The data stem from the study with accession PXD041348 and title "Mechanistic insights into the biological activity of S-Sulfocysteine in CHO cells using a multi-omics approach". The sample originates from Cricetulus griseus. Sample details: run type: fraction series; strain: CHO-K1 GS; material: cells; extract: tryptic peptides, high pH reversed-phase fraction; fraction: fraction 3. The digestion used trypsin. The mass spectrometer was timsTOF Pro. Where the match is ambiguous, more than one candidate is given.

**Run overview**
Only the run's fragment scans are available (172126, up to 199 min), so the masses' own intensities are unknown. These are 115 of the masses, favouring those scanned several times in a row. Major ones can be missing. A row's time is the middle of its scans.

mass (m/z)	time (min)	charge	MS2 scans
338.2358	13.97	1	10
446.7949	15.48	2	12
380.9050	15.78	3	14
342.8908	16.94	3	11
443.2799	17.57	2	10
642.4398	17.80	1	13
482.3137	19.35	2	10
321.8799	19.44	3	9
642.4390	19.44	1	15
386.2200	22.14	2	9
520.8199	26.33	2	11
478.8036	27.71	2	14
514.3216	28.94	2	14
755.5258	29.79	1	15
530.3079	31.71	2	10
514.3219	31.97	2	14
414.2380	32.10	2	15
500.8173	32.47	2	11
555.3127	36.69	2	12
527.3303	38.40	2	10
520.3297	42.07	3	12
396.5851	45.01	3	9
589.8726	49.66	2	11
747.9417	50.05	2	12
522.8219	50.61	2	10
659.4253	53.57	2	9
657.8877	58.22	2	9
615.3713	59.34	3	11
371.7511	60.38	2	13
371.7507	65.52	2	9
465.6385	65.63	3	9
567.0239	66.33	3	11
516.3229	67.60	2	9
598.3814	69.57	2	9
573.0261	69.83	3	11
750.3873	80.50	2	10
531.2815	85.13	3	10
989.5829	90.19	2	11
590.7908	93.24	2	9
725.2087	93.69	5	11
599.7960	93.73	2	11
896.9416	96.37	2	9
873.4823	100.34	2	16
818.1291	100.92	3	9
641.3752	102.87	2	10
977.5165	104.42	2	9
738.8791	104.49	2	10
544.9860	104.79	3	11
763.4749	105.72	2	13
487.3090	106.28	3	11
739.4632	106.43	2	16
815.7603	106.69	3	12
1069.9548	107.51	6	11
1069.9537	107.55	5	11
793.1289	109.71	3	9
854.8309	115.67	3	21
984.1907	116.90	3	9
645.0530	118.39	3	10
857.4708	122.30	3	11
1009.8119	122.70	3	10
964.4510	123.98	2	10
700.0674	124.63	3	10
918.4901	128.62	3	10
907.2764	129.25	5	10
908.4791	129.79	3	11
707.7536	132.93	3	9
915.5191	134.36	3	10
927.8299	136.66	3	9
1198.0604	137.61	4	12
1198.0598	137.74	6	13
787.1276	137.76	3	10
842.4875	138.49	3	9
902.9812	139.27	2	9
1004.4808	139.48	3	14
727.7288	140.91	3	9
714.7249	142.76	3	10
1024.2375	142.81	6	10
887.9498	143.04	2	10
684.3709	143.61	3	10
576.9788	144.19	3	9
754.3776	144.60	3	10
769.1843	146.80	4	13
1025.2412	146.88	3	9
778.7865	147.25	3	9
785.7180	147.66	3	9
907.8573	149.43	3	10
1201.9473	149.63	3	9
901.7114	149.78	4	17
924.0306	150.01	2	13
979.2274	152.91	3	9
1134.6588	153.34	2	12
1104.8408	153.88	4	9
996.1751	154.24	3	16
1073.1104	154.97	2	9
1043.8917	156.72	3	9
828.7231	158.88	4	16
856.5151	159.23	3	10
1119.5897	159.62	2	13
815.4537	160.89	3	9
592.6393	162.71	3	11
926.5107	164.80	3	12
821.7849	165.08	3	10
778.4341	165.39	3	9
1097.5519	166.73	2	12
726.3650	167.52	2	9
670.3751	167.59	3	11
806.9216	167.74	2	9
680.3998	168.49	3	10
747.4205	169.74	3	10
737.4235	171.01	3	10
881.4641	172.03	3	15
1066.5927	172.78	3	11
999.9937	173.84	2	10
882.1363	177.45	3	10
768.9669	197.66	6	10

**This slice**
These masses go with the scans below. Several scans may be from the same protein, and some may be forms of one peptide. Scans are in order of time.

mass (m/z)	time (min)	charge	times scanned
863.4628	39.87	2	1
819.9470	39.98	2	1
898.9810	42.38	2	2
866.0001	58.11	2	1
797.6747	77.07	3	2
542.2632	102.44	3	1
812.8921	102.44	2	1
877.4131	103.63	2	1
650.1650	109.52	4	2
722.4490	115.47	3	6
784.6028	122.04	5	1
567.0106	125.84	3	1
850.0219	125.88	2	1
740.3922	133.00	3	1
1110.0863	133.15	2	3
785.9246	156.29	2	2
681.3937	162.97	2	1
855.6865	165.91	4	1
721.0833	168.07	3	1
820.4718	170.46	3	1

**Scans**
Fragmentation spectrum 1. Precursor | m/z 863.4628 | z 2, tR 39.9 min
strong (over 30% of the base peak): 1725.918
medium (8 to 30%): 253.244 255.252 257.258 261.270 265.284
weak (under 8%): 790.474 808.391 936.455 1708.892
Fragment ions: y5 (790.474), b4 (808.391), b5 (936.455), p (1725.918)
Suggested sequence: [+304.2071]-SQC[+57.0215]QQPAGNK[+304.2071] (possible)
Protein: Adenylyl cyclase-associated protein (Cap1, G3HN88), if the peptide is right

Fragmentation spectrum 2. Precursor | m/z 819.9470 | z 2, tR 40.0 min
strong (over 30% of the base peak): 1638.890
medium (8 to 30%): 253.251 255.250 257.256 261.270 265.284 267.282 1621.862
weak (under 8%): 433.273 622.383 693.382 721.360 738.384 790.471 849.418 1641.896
Fragment ions: b1 (433.273), y3 (622.383), b3 (721.360), y5 (790.471), b4 (849.418), p (1638.890)
Suggested sequence: [+304.2071]-QC[+57.0215]QQPAGNK[+304.2071] (probable)
Protein: Adenylyl cyclase-associated protein (Cap1, G3HN88)

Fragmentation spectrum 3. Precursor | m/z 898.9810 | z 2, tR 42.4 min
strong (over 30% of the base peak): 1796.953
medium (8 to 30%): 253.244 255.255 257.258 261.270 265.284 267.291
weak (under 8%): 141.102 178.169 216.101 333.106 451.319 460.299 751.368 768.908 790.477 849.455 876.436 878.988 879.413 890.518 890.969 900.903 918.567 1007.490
Fragment ions: y1 (451.319), b4 (751.368), y5 (790.477), b6 (1007.490), p (1796.953)
Suggested sequence: [+304.2071]-ASQC[+57.0215]QQPAGNK[+304.2071] (likely)
Protein: Adenylyl cyclase-associated protein (Cap1, G3HN88), if the peptide is right

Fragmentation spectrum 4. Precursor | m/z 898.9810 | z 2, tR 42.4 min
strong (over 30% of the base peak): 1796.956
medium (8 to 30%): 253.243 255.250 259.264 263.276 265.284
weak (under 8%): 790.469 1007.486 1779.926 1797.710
Fragment ions: y5 (790.469), b6 (1007.486), p (1796.956)
Suggested sequence: [+304.2071]-ASQC[+57.0215]QQPAGNK[+304.2071] (possible)
Protein: Adenylyl cyclase-associated protein (Cap1, G3HN88), if the peptide is right

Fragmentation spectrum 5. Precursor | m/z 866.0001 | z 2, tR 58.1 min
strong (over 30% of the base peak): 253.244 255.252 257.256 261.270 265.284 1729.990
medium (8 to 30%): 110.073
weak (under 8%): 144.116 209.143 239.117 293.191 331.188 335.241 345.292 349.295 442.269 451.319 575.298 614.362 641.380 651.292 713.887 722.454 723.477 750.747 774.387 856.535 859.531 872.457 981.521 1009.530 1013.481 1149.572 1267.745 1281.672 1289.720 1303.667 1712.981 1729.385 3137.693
Fragment ions: imm. H (110.073), b1 (442.269), y1 (451.319), b8-H2O^2+ (575.298), a3 (614.362), y5 (859.531), b5 (872.457), a6 (981.521), b6 (1009.530), b8-H2O (1149.572), y9 (1289.720)
Suggested sequence: [+304.2071]-HAEMVHTGLK[+304.2071] (probable)
Protein: Adenylyl cyclase-associated protein (Cap1, G3HN88)

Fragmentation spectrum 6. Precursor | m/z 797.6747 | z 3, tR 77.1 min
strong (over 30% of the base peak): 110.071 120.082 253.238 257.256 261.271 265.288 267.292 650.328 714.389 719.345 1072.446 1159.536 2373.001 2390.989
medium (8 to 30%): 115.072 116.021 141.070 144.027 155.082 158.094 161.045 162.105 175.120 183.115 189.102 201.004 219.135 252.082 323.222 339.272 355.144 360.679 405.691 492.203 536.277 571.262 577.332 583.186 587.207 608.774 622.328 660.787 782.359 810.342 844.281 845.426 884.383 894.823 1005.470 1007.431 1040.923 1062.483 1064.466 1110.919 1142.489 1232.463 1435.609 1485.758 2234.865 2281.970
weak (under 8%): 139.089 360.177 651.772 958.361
Fragment ions: imm. H (110.071), imm. F (120.082), y1-NH3 (158.094), y1 (175.120), b2 (536.277), y10-H2O^2+ (571.262), y5 (577.332), a3 (622.328), b3 (650.328), y11-NH3^2+ (651.772), y6 (714.389), a4 (782.359), b4 (810.342), y7 (845.426), b13^2+ (958.361), y8 (1005.470), y9 (1062.483), b6 (1072.446), y10-NH3 (1142.489), y10 (1159.536), b7 (1232.463)
Suggested sequence: [+304.2071]-C[+57.0215]ANC[+57.0215]FDC[+57.0215]PGC[+57.0215]MHTLSTR (confident)
Protein: Dynactin subunit 4 (Dctn4, A0A8C2LBV3)

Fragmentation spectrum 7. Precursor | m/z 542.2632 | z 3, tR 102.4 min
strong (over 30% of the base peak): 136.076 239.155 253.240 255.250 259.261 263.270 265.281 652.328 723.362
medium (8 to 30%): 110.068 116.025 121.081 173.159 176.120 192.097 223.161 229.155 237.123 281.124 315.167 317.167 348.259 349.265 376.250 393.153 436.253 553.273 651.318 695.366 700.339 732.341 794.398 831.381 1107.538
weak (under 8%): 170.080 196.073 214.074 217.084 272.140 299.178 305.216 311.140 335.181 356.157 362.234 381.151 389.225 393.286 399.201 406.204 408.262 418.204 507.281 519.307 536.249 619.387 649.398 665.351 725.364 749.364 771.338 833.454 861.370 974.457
Fragment ions: imm. Y (136.076), whole tag (305.216), a1 (408.262), b1 (436.253), y4-NH3 (536.249), y4 (553.273), b3 (652.328), a4 (695.366), y5 (700.339), b4 (723.362), b5 (794.398), y6 (831.381)
Suggested sequence: [+304.2071]-MTDAAMFYTNR (confident)
Protein: Adenylyl cyclase-associated protein (Cap1, G3HN88)

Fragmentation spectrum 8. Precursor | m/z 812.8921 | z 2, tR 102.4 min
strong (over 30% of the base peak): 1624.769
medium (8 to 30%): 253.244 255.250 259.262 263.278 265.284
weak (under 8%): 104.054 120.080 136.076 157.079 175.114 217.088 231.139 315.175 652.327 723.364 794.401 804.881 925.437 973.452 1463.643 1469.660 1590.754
The same neutral mass as scan 7, at another charge and at about the same time. Recurring here: that scan's b3, b4 and b5.
Fragment ions: imm. M (104.054), imm. F (120.080), imm. Y (136.076), b3 (652.327), b4 (723.364), b5 (794.401), b6 (925.437), y8 (973.452), p (1624.769)
Suggested sequence: [+304.2071]-MTDAAMFYTNR (probable)
Protein: Adenylyl cyclase-associated protein (Cap1, G3HN88)

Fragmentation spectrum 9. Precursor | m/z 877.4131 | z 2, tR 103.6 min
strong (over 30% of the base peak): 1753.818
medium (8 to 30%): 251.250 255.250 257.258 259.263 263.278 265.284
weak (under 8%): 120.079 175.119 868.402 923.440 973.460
Fragment ions: imm. F (120.079), y1 (175.119), p-H2O^2+ (868.402), b6 (923.440), y8 (973.460), p (1753.818)
Suggested sequence: [+304.2071]-EMTDAAMFYTNR (probable)
Protein: Adenylyl cyclase-associated protein (Cap1, G3HN88)

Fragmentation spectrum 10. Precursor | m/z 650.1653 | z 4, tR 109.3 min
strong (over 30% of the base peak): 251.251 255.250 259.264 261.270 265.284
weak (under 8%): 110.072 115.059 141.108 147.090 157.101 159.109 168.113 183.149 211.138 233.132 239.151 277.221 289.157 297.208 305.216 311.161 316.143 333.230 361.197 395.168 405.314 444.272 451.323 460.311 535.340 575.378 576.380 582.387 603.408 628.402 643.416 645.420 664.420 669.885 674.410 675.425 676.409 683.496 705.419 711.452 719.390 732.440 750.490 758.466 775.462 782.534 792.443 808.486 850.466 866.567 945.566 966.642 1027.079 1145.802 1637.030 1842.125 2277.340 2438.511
Fragment ions: whole tag (305.216), y1 (451.323), y4^2+ (535.340), b2 (866.567)
Suggested sequence: [+304.2071]-K[+304.2071]EPPLLELEGK[+304.2071]K[+304.2071] (probable)
Protein: Adenylyl cyclase-associated protein (Cap1, G3HN88)

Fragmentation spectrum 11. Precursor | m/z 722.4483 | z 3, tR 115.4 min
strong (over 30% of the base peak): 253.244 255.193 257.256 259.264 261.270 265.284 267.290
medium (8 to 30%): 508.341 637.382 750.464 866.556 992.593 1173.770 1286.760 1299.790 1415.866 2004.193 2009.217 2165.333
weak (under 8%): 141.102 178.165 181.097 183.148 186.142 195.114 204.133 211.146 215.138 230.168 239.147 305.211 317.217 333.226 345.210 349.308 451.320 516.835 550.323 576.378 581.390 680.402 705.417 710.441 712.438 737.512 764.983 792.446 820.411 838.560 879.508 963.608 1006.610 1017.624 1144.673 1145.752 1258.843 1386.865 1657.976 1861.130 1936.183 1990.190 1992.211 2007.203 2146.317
Fragment ions: whole tag (305.211), y1 (451.320), y2 (508.341), y3 (637.382), b1 (737.512), y4 (750.464), b8^2+ (764.983), a2 (838.560), b2 (866.556), y5 (879.508), b3 (963.608), y6 (992.593), y9 (1299.790), b7 (1415.866), b9 (1657.976), p (2165.333)
Suggested sequence: [+304.2071]-K[+304.2071]EPPLLELEGK[+304.2071] (confident)
Protein: Adenylyl cyclase-associated protein (Cap1, G3HN88)

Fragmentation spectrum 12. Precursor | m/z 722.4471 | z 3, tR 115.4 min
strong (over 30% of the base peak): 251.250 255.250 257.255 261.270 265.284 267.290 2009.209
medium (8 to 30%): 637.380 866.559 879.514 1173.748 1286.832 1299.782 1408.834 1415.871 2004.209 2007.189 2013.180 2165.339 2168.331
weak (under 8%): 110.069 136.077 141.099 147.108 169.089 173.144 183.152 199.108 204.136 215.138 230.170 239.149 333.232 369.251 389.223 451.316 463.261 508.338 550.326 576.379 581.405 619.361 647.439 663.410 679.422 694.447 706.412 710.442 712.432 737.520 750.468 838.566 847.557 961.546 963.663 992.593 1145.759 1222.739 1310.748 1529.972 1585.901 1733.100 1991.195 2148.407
Same precursor as scan 11 and at about the same time. Recurring here: scan 11's b7, y1, y2, y3, y4, y5, y6 and y9.
Fragment ions: y1 (451.316), y2 (508.338), y3 (637.380), b1 (737.520), y4 (750.468), a2 (838.566), b2 (866.559), y5 (879.514), y6 (992.593), a5 (1145.759), b5 (1173.748), b6 (1286.832), y9 (1299.782), b7 (1415.871), p (2165.339)
Suggested sequence: [+304.2071]-K[+304.2071]EPPLLELEGK[+304.2071] (probable)
Protein: Adenylyl cyclase-associated protein (Cap1, G3HN88)

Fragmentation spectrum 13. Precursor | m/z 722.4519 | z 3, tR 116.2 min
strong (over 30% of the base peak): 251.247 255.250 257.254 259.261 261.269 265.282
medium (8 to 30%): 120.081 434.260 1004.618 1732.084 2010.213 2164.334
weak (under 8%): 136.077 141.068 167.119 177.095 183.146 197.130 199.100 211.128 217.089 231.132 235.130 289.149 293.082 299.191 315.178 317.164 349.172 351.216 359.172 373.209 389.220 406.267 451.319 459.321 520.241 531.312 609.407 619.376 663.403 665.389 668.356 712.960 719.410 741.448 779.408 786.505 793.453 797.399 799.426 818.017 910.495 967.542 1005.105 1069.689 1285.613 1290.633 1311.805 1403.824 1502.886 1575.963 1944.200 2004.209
Fragment ions: a1 (406.267), b1 (434.260), y1 (451.319), b2 (531.312), y7^2+ (712.960), b4 (741.448), y9^2+ (818.017), y4 (1069.689), y6 (1311.805), y10 (1732.084)
Suggested sequence: [+304.2071]-EPPLLELEGK[+304.2071]K[+304.2071] (probable)
Protein: Adenylyl cyclase-associated protein (Cap1, G3HN88)

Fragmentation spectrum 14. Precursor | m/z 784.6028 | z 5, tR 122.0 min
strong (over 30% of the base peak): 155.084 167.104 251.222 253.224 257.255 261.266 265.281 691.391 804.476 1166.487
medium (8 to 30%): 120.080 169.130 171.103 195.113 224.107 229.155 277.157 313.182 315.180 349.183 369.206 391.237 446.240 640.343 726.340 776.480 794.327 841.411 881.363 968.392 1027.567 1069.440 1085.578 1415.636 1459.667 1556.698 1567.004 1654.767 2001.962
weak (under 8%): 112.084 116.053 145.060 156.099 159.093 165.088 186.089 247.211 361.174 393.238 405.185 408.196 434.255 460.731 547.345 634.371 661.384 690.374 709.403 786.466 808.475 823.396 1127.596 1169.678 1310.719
Fragment ions: y3-H2O (315.180), int(PPPV) (391.237), b1 (434.255), int(PPPPG) (446.240), b2 (547.345), b3 (634.371), b4 (691.391), a5 (776.480), b5-H2O (786.466), y8 (794.327), b5 (804.476), y9 (881.363), y10 (968.392), b8-H2O (1027.567), y11 (1069.440), y12 (1166.487), b11-H2O (1310.719), y15 (1459.667), y16 (1556.698), y21 (2001.962)
Suggested sequence: [+304.2071]-ELSGLPSGPSVGSGPPPPPPGPPPPPVPTSSGSDDSASR (probable)
Protein: Adenylyl cyclase-associated protein (Cap1, G3HN88)

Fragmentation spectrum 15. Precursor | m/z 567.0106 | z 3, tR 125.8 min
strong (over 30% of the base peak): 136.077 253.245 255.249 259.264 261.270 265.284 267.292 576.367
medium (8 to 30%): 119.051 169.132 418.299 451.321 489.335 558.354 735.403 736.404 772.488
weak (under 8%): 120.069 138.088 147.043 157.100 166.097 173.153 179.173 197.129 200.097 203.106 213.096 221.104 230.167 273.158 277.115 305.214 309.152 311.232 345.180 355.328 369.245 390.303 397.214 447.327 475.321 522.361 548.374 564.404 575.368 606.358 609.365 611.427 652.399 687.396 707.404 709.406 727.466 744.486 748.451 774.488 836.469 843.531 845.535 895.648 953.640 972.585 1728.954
Fragment ions: imm. Y (136.077), whole tag (305.214), a1 (390.303), b1 (418.299), y1 (451.321), b2 (489.335), a3 (548.374), b3-H2O (558.354), y2 (564.404), b3 (576.367), y3 (727.466), b5 (772.488), b6 (843.531)
Suggested sequence: [+304.2071]-LASPVAEYLK[+304.2071] (confident)
Protein: Adenylyl cyclase-associated protein (Cap1, G3HN88)

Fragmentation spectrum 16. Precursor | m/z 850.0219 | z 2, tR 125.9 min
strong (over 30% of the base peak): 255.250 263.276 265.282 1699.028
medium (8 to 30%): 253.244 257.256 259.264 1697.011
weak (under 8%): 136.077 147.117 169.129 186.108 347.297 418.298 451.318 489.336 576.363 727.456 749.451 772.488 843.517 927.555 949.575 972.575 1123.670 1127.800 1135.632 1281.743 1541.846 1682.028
The same neutral mass as scan 15, at another charge and at about the same time. The peaks in common include that scan's b1, b2, b3, b5, b6, y1 and y3.
Fragment ions: imm. Y (136.077), b1 (418.298), y1 (451.318), b2 (489.336), b3 (576.363), y3 (727.456), b5 (772.488), b6 (843.517), y5 (927.555), b7 (972.575), y7 (1123.670), b8 (1135.632), y9 (1281.743), p (1699.028)
Suggested sequence: [+304.2071]-LASPVAEYLK[+304.2071] (probable)
Protein: Adenylyl cyclase-associated protein (Cap1, G3HN88)

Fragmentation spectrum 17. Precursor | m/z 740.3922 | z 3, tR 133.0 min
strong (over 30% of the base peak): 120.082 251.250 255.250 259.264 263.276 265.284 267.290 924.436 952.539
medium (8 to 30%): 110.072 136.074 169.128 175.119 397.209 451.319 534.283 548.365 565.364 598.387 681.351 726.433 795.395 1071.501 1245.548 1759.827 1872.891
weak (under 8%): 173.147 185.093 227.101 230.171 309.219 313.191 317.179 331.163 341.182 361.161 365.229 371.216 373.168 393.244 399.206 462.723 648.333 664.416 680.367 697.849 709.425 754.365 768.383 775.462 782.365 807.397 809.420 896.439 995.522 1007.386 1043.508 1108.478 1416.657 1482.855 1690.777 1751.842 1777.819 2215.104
Fragment ions: imm. F (120.082), y1 (451.319), b3 (534.283), y2 (598.387), b4 (681.351), y3-NH3 (709.425), b5 (795.395), a6 (896.439), b6 (924.436), y5 (952.539), a7 (1043.508), b7 (1071.501)
Suggested sequence: [+304.2071]-GGDFNEFPVPEQFK[+304.2071] (confident)
Protein: Adenylyl cyclase-associated protein (Cap1, G3HN88)

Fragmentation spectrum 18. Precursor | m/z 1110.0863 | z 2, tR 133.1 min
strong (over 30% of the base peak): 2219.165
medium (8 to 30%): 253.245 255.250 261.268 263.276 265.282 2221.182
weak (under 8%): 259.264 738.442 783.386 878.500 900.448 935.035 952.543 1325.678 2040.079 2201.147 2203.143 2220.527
Fragment ions: y5 (952.543), p (2219.165)
Suggested sequence: [+304.2071]-GGDFNEFPVPEQFK[+304.2071] (possible)
Protein: Adenylyl cyclase-associated protein (Cap1, G3HN88), if the peptide is right

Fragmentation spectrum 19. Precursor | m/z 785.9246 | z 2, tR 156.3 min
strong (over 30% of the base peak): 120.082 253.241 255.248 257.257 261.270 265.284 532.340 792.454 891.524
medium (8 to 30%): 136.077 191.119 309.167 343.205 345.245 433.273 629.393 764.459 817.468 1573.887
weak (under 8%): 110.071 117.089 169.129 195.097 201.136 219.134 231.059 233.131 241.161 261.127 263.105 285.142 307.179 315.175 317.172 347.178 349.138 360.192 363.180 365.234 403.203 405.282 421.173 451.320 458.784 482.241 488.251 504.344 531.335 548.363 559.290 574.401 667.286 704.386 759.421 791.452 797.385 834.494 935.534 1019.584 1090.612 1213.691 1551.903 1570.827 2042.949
Fragment ions: imm. F (120.082), imm. Y (136.077), y2 (219.134), int(VPY) (360.192), a2 (405.282), int(AFDS) (421.173), b2 (433.273), int(PYVQ) (488.251), a3 (504.344), b3 (532.340), int(PYVQA) (559.290), b4 (629.393), a5 (764.459), b5 (792.454), b6 (891.524), b7 (1019.584), b8 (1090.612)
Suggested sequence: [+304.2071]-GAVPYVQAFDSL (confident)
Protein: Adenylyl cyclase-associated protein (Cap1, G3HN88)

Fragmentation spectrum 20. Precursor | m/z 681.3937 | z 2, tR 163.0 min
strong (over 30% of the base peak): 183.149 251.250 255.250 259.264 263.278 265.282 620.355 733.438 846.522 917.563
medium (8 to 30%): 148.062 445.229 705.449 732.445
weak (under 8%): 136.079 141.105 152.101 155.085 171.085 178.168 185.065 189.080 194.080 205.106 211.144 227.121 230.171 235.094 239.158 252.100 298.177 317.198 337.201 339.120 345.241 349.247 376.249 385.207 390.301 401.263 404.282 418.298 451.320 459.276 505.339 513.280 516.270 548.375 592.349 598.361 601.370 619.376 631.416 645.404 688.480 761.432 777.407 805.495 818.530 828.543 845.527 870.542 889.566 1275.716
Fragment ions: y1 (148.062), int(PI-CO) (183.149), int(PI) (211.144), y2 (235.094), int(PIS) (298.177), a1 (390.301), b1 (418.298), y4 (445.229), b2 (505.339), y5 (516.270), b3 (620.355), a4 (705.449), b4 (733.438), a5 (818.530), b5 (846.522), a6 (889.566), b6 (917.563)
Suggested sequence: [+304.2071]-LSDLLAPISE (confident)
Protein: Adenylyl cyclase-associated protein (Cap1, G3HN88)

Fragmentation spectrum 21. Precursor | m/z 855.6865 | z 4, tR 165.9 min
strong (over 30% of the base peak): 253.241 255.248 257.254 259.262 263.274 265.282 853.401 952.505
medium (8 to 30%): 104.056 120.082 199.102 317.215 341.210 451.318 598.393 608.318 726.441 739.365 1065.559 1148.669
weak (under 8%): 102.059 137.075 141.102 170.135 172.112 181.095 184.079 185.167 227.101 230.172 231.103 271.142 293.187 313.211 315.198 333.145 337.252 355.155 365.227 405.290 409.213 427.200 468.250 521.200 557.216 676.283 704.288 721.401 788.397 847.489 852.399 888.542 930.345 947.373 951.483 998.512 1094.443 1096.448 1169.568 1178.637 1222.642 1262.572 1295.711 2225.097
Fragment ions: imm. F (120.082), y1 (451.318), int(PTEGGD) (557.216), y2 (598.393), b3 (608.318), y3 (726.441), b4 (739.365), b5 (853.401), b7 (1065.559), y7 (1148.669), y18-NH3^2+ (1169.568), b8 (1178.637), y8 (1295.711), y17-NH3 (2225.097)
Suggested sequence: [+304.2071]-SSEMNVLIPTEGGDFNEFPVPEQFK[+304.2071] (probable)
Protein: Adenylyl cyclase-associated protein (Cap1, G3HN88)

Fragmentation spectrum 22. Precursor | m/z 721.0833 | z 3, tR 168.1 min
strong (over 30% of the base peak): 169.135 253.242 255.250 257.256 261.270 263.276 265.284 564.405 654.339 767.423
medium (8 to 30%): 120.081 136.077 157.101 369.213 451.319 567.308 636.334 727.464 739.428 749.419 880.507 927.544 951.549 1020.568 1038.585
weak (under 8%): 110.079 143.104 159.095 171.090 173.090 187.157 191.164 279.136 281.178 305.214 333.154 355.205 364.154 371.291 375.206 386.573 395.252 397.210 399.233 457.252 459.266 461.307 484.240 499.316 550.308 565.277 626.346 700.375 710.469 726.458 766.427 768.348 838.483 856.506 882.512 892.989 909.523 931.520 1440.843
Relative to scan 16, this peptide measures about 462.20 Da heavier. Recurring here: that scan's y1, y3 and y5. Moved by the same mass: that scan's b1 to 880.507 (b5 here), b2 to 951.549 (b6 here), b3 to 1038.585 (b7 here).
Fragment ions: imm. F (120.081), imm. Y (136.077), whole tag (305.214), int(LASP) (369.213), int(PVAE) (397.210), y1 (451.319), y2 (564.405), b2 (567.308), a3 (626.346), b3-H2O (636.334), b3 (654.339), y3 (727.464), a4 (739.428), b4-H2O (749.419), b4 (767.423), y4 (856.506), b5 (880.507), y5 (927.544), b6 (951.549), b7-H2O (1020.568), b7 (1038.585)
Suggested sequence: [+304.2071]-FDSLLASPVAEYLK[+304.2071] (confident)
Protein: Adenylyl cyclase-associated protein (Cap1, G3HN88)

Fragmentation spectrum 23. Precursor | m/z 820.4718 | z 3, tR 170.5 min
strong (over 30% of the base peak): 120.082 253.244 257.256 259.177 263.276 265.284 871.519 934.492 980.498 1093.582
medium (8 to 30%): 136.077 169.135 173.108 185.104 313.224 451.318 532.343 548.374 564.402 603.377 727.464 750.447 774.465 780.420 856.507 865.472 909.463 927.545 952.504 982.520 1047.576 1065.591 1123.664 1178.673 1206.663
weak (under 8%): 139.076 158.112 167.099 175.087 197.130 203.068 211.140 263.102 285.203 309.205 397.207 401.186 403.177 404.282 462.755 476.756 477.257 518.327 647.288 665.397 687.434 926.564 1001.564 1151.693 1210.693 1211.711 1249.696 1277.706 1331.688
Compared with scan 22, this peptide measures about 298.17 Da heavier. The peaks in common include that scan's y1, y2, y3, y4 and y5. Shifted by that mass: scan 22's b2 to 865.472 (b5 here), b3 to 952.504 (b6 here), b4 to 1065.591 (b7 here), b5 to 1178.673 (b8 here), b6 to 1249.696 (b9 here).
Fragment ions: imm. F (120.082), imm. Y (136.077), int(PVAE) (397.207), b1 (404.282), y1 (451.318), b2 (532.343), y2 (564.402), b3 (603.377), y3 (727.464), b4 (750.447), y4 (856.507), b5 (865.472), y5 (927.545), b6-H2O (934.492), b6 (952.504), b7-H2O (1047.576), b7 (1065.591), y7 (1123.664), b8 (1178.673), y8 (1210.693), b9 (1249.696)
Suggested sequence: [+304.2071]-VQAFDSLLASPVAEYLK[+304.2071] (confident)
Protein: Adenylyl cyclase-associated protein (Cap1, G3HN88)

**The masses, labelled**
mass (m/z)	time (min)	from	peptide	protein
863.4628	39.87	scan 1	[+304.2071]-SQC[+57.0215]QQPAGNK[+304.2071] (uncertain)	Cap1, if the peptide is right
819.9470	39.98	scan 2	[+304.2071]-QC[+57.0215]QQPAGNK[+304.2071]	Cap1
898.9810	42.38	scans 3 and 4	[+304.2071]-ASQC[+57.0215]QQPAGNK[+304.2071] (uncertain)	Cap1, if the peptide is right
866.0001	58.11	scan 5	[+304.2071]-HAEMVHTGLK[+304.2071]	Cap1
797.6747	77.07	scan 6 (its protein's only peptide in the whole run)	[+304.2071]-C[+57.0215]ANC[+57.0215]FDC[+57.0215]PGC[+57.0215]MHTLSTR	Dctn4 (rests on one peptide)
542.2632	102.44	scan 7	[+304.2071]-MTDAAMFYTNR	Cap1
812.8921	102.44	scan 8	[+304.2071]-MTDAAMFYTNR	Cap1
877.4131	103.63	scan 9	[+304.2071]-EMTDAAMFYTNR	Cap1
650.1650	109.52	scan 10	[+304.2071]-K[+304.2071]EPPLLELEGK[+304.2071]K[+304.2071]	Cap1
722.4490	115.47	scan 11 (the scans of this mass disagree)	[+304.2071]-K[+304.2071]EPPLLELEGK[+304.2071]	Cap1
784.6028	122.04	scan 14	[+304.2071]-ELSGLPSGPSVGSGPPPPPPGPPPPPVPTSSGSDDSASR	Cap1
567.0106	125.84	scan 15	[+304.2071]-LASPVAEYLK[+304.2071]	Cap1
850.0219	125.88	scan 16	[+304.2071]-LASPVAEYLK[+304.2071]	Cap1
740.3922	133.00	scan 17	[+304.2071]-GGDFNEFPVPEQFK[+304.2071]	Cap1
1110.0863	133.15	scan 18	[+304.2071]-GGDFNEFPVPEQFK[+304.2071] (uncertain)	Cap1, if the peptide is right
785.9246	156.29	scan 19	[+304.2071]-GAVPYVQAFDSL	Cap1
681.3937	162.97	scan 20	[+304.2071]-LSDLLAPISE	Cap1
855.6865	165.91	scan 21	[+304.2071]-SSEMNVLIPTEGGDFNEFPVPEQFK[+304.2071]	Cap1
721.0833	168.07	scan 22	[+304.2071]-FDSLLASPVAEYLK[+304.2071]	Cap1
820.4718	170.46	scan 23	[+304.2071]-VQAFDSLLASPVAEYLK[+304.2071]	Cap1

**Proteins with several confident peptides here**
- Scans 2, 5, 7, 8, 9, 10, 11, 12, 13, 14, 15, 16, 17, 19, 20, 21, 22 and 23: 15 peptides of Adenylyl cyclase-associated protein (Cap1, G3HN88). These scans cover residues 38-59, 71-80, 91-109, 155-166, 215-253, 316-327 and 433-457 of its 474 residues. Scans 1, 3, 4 and 18 may belong here too.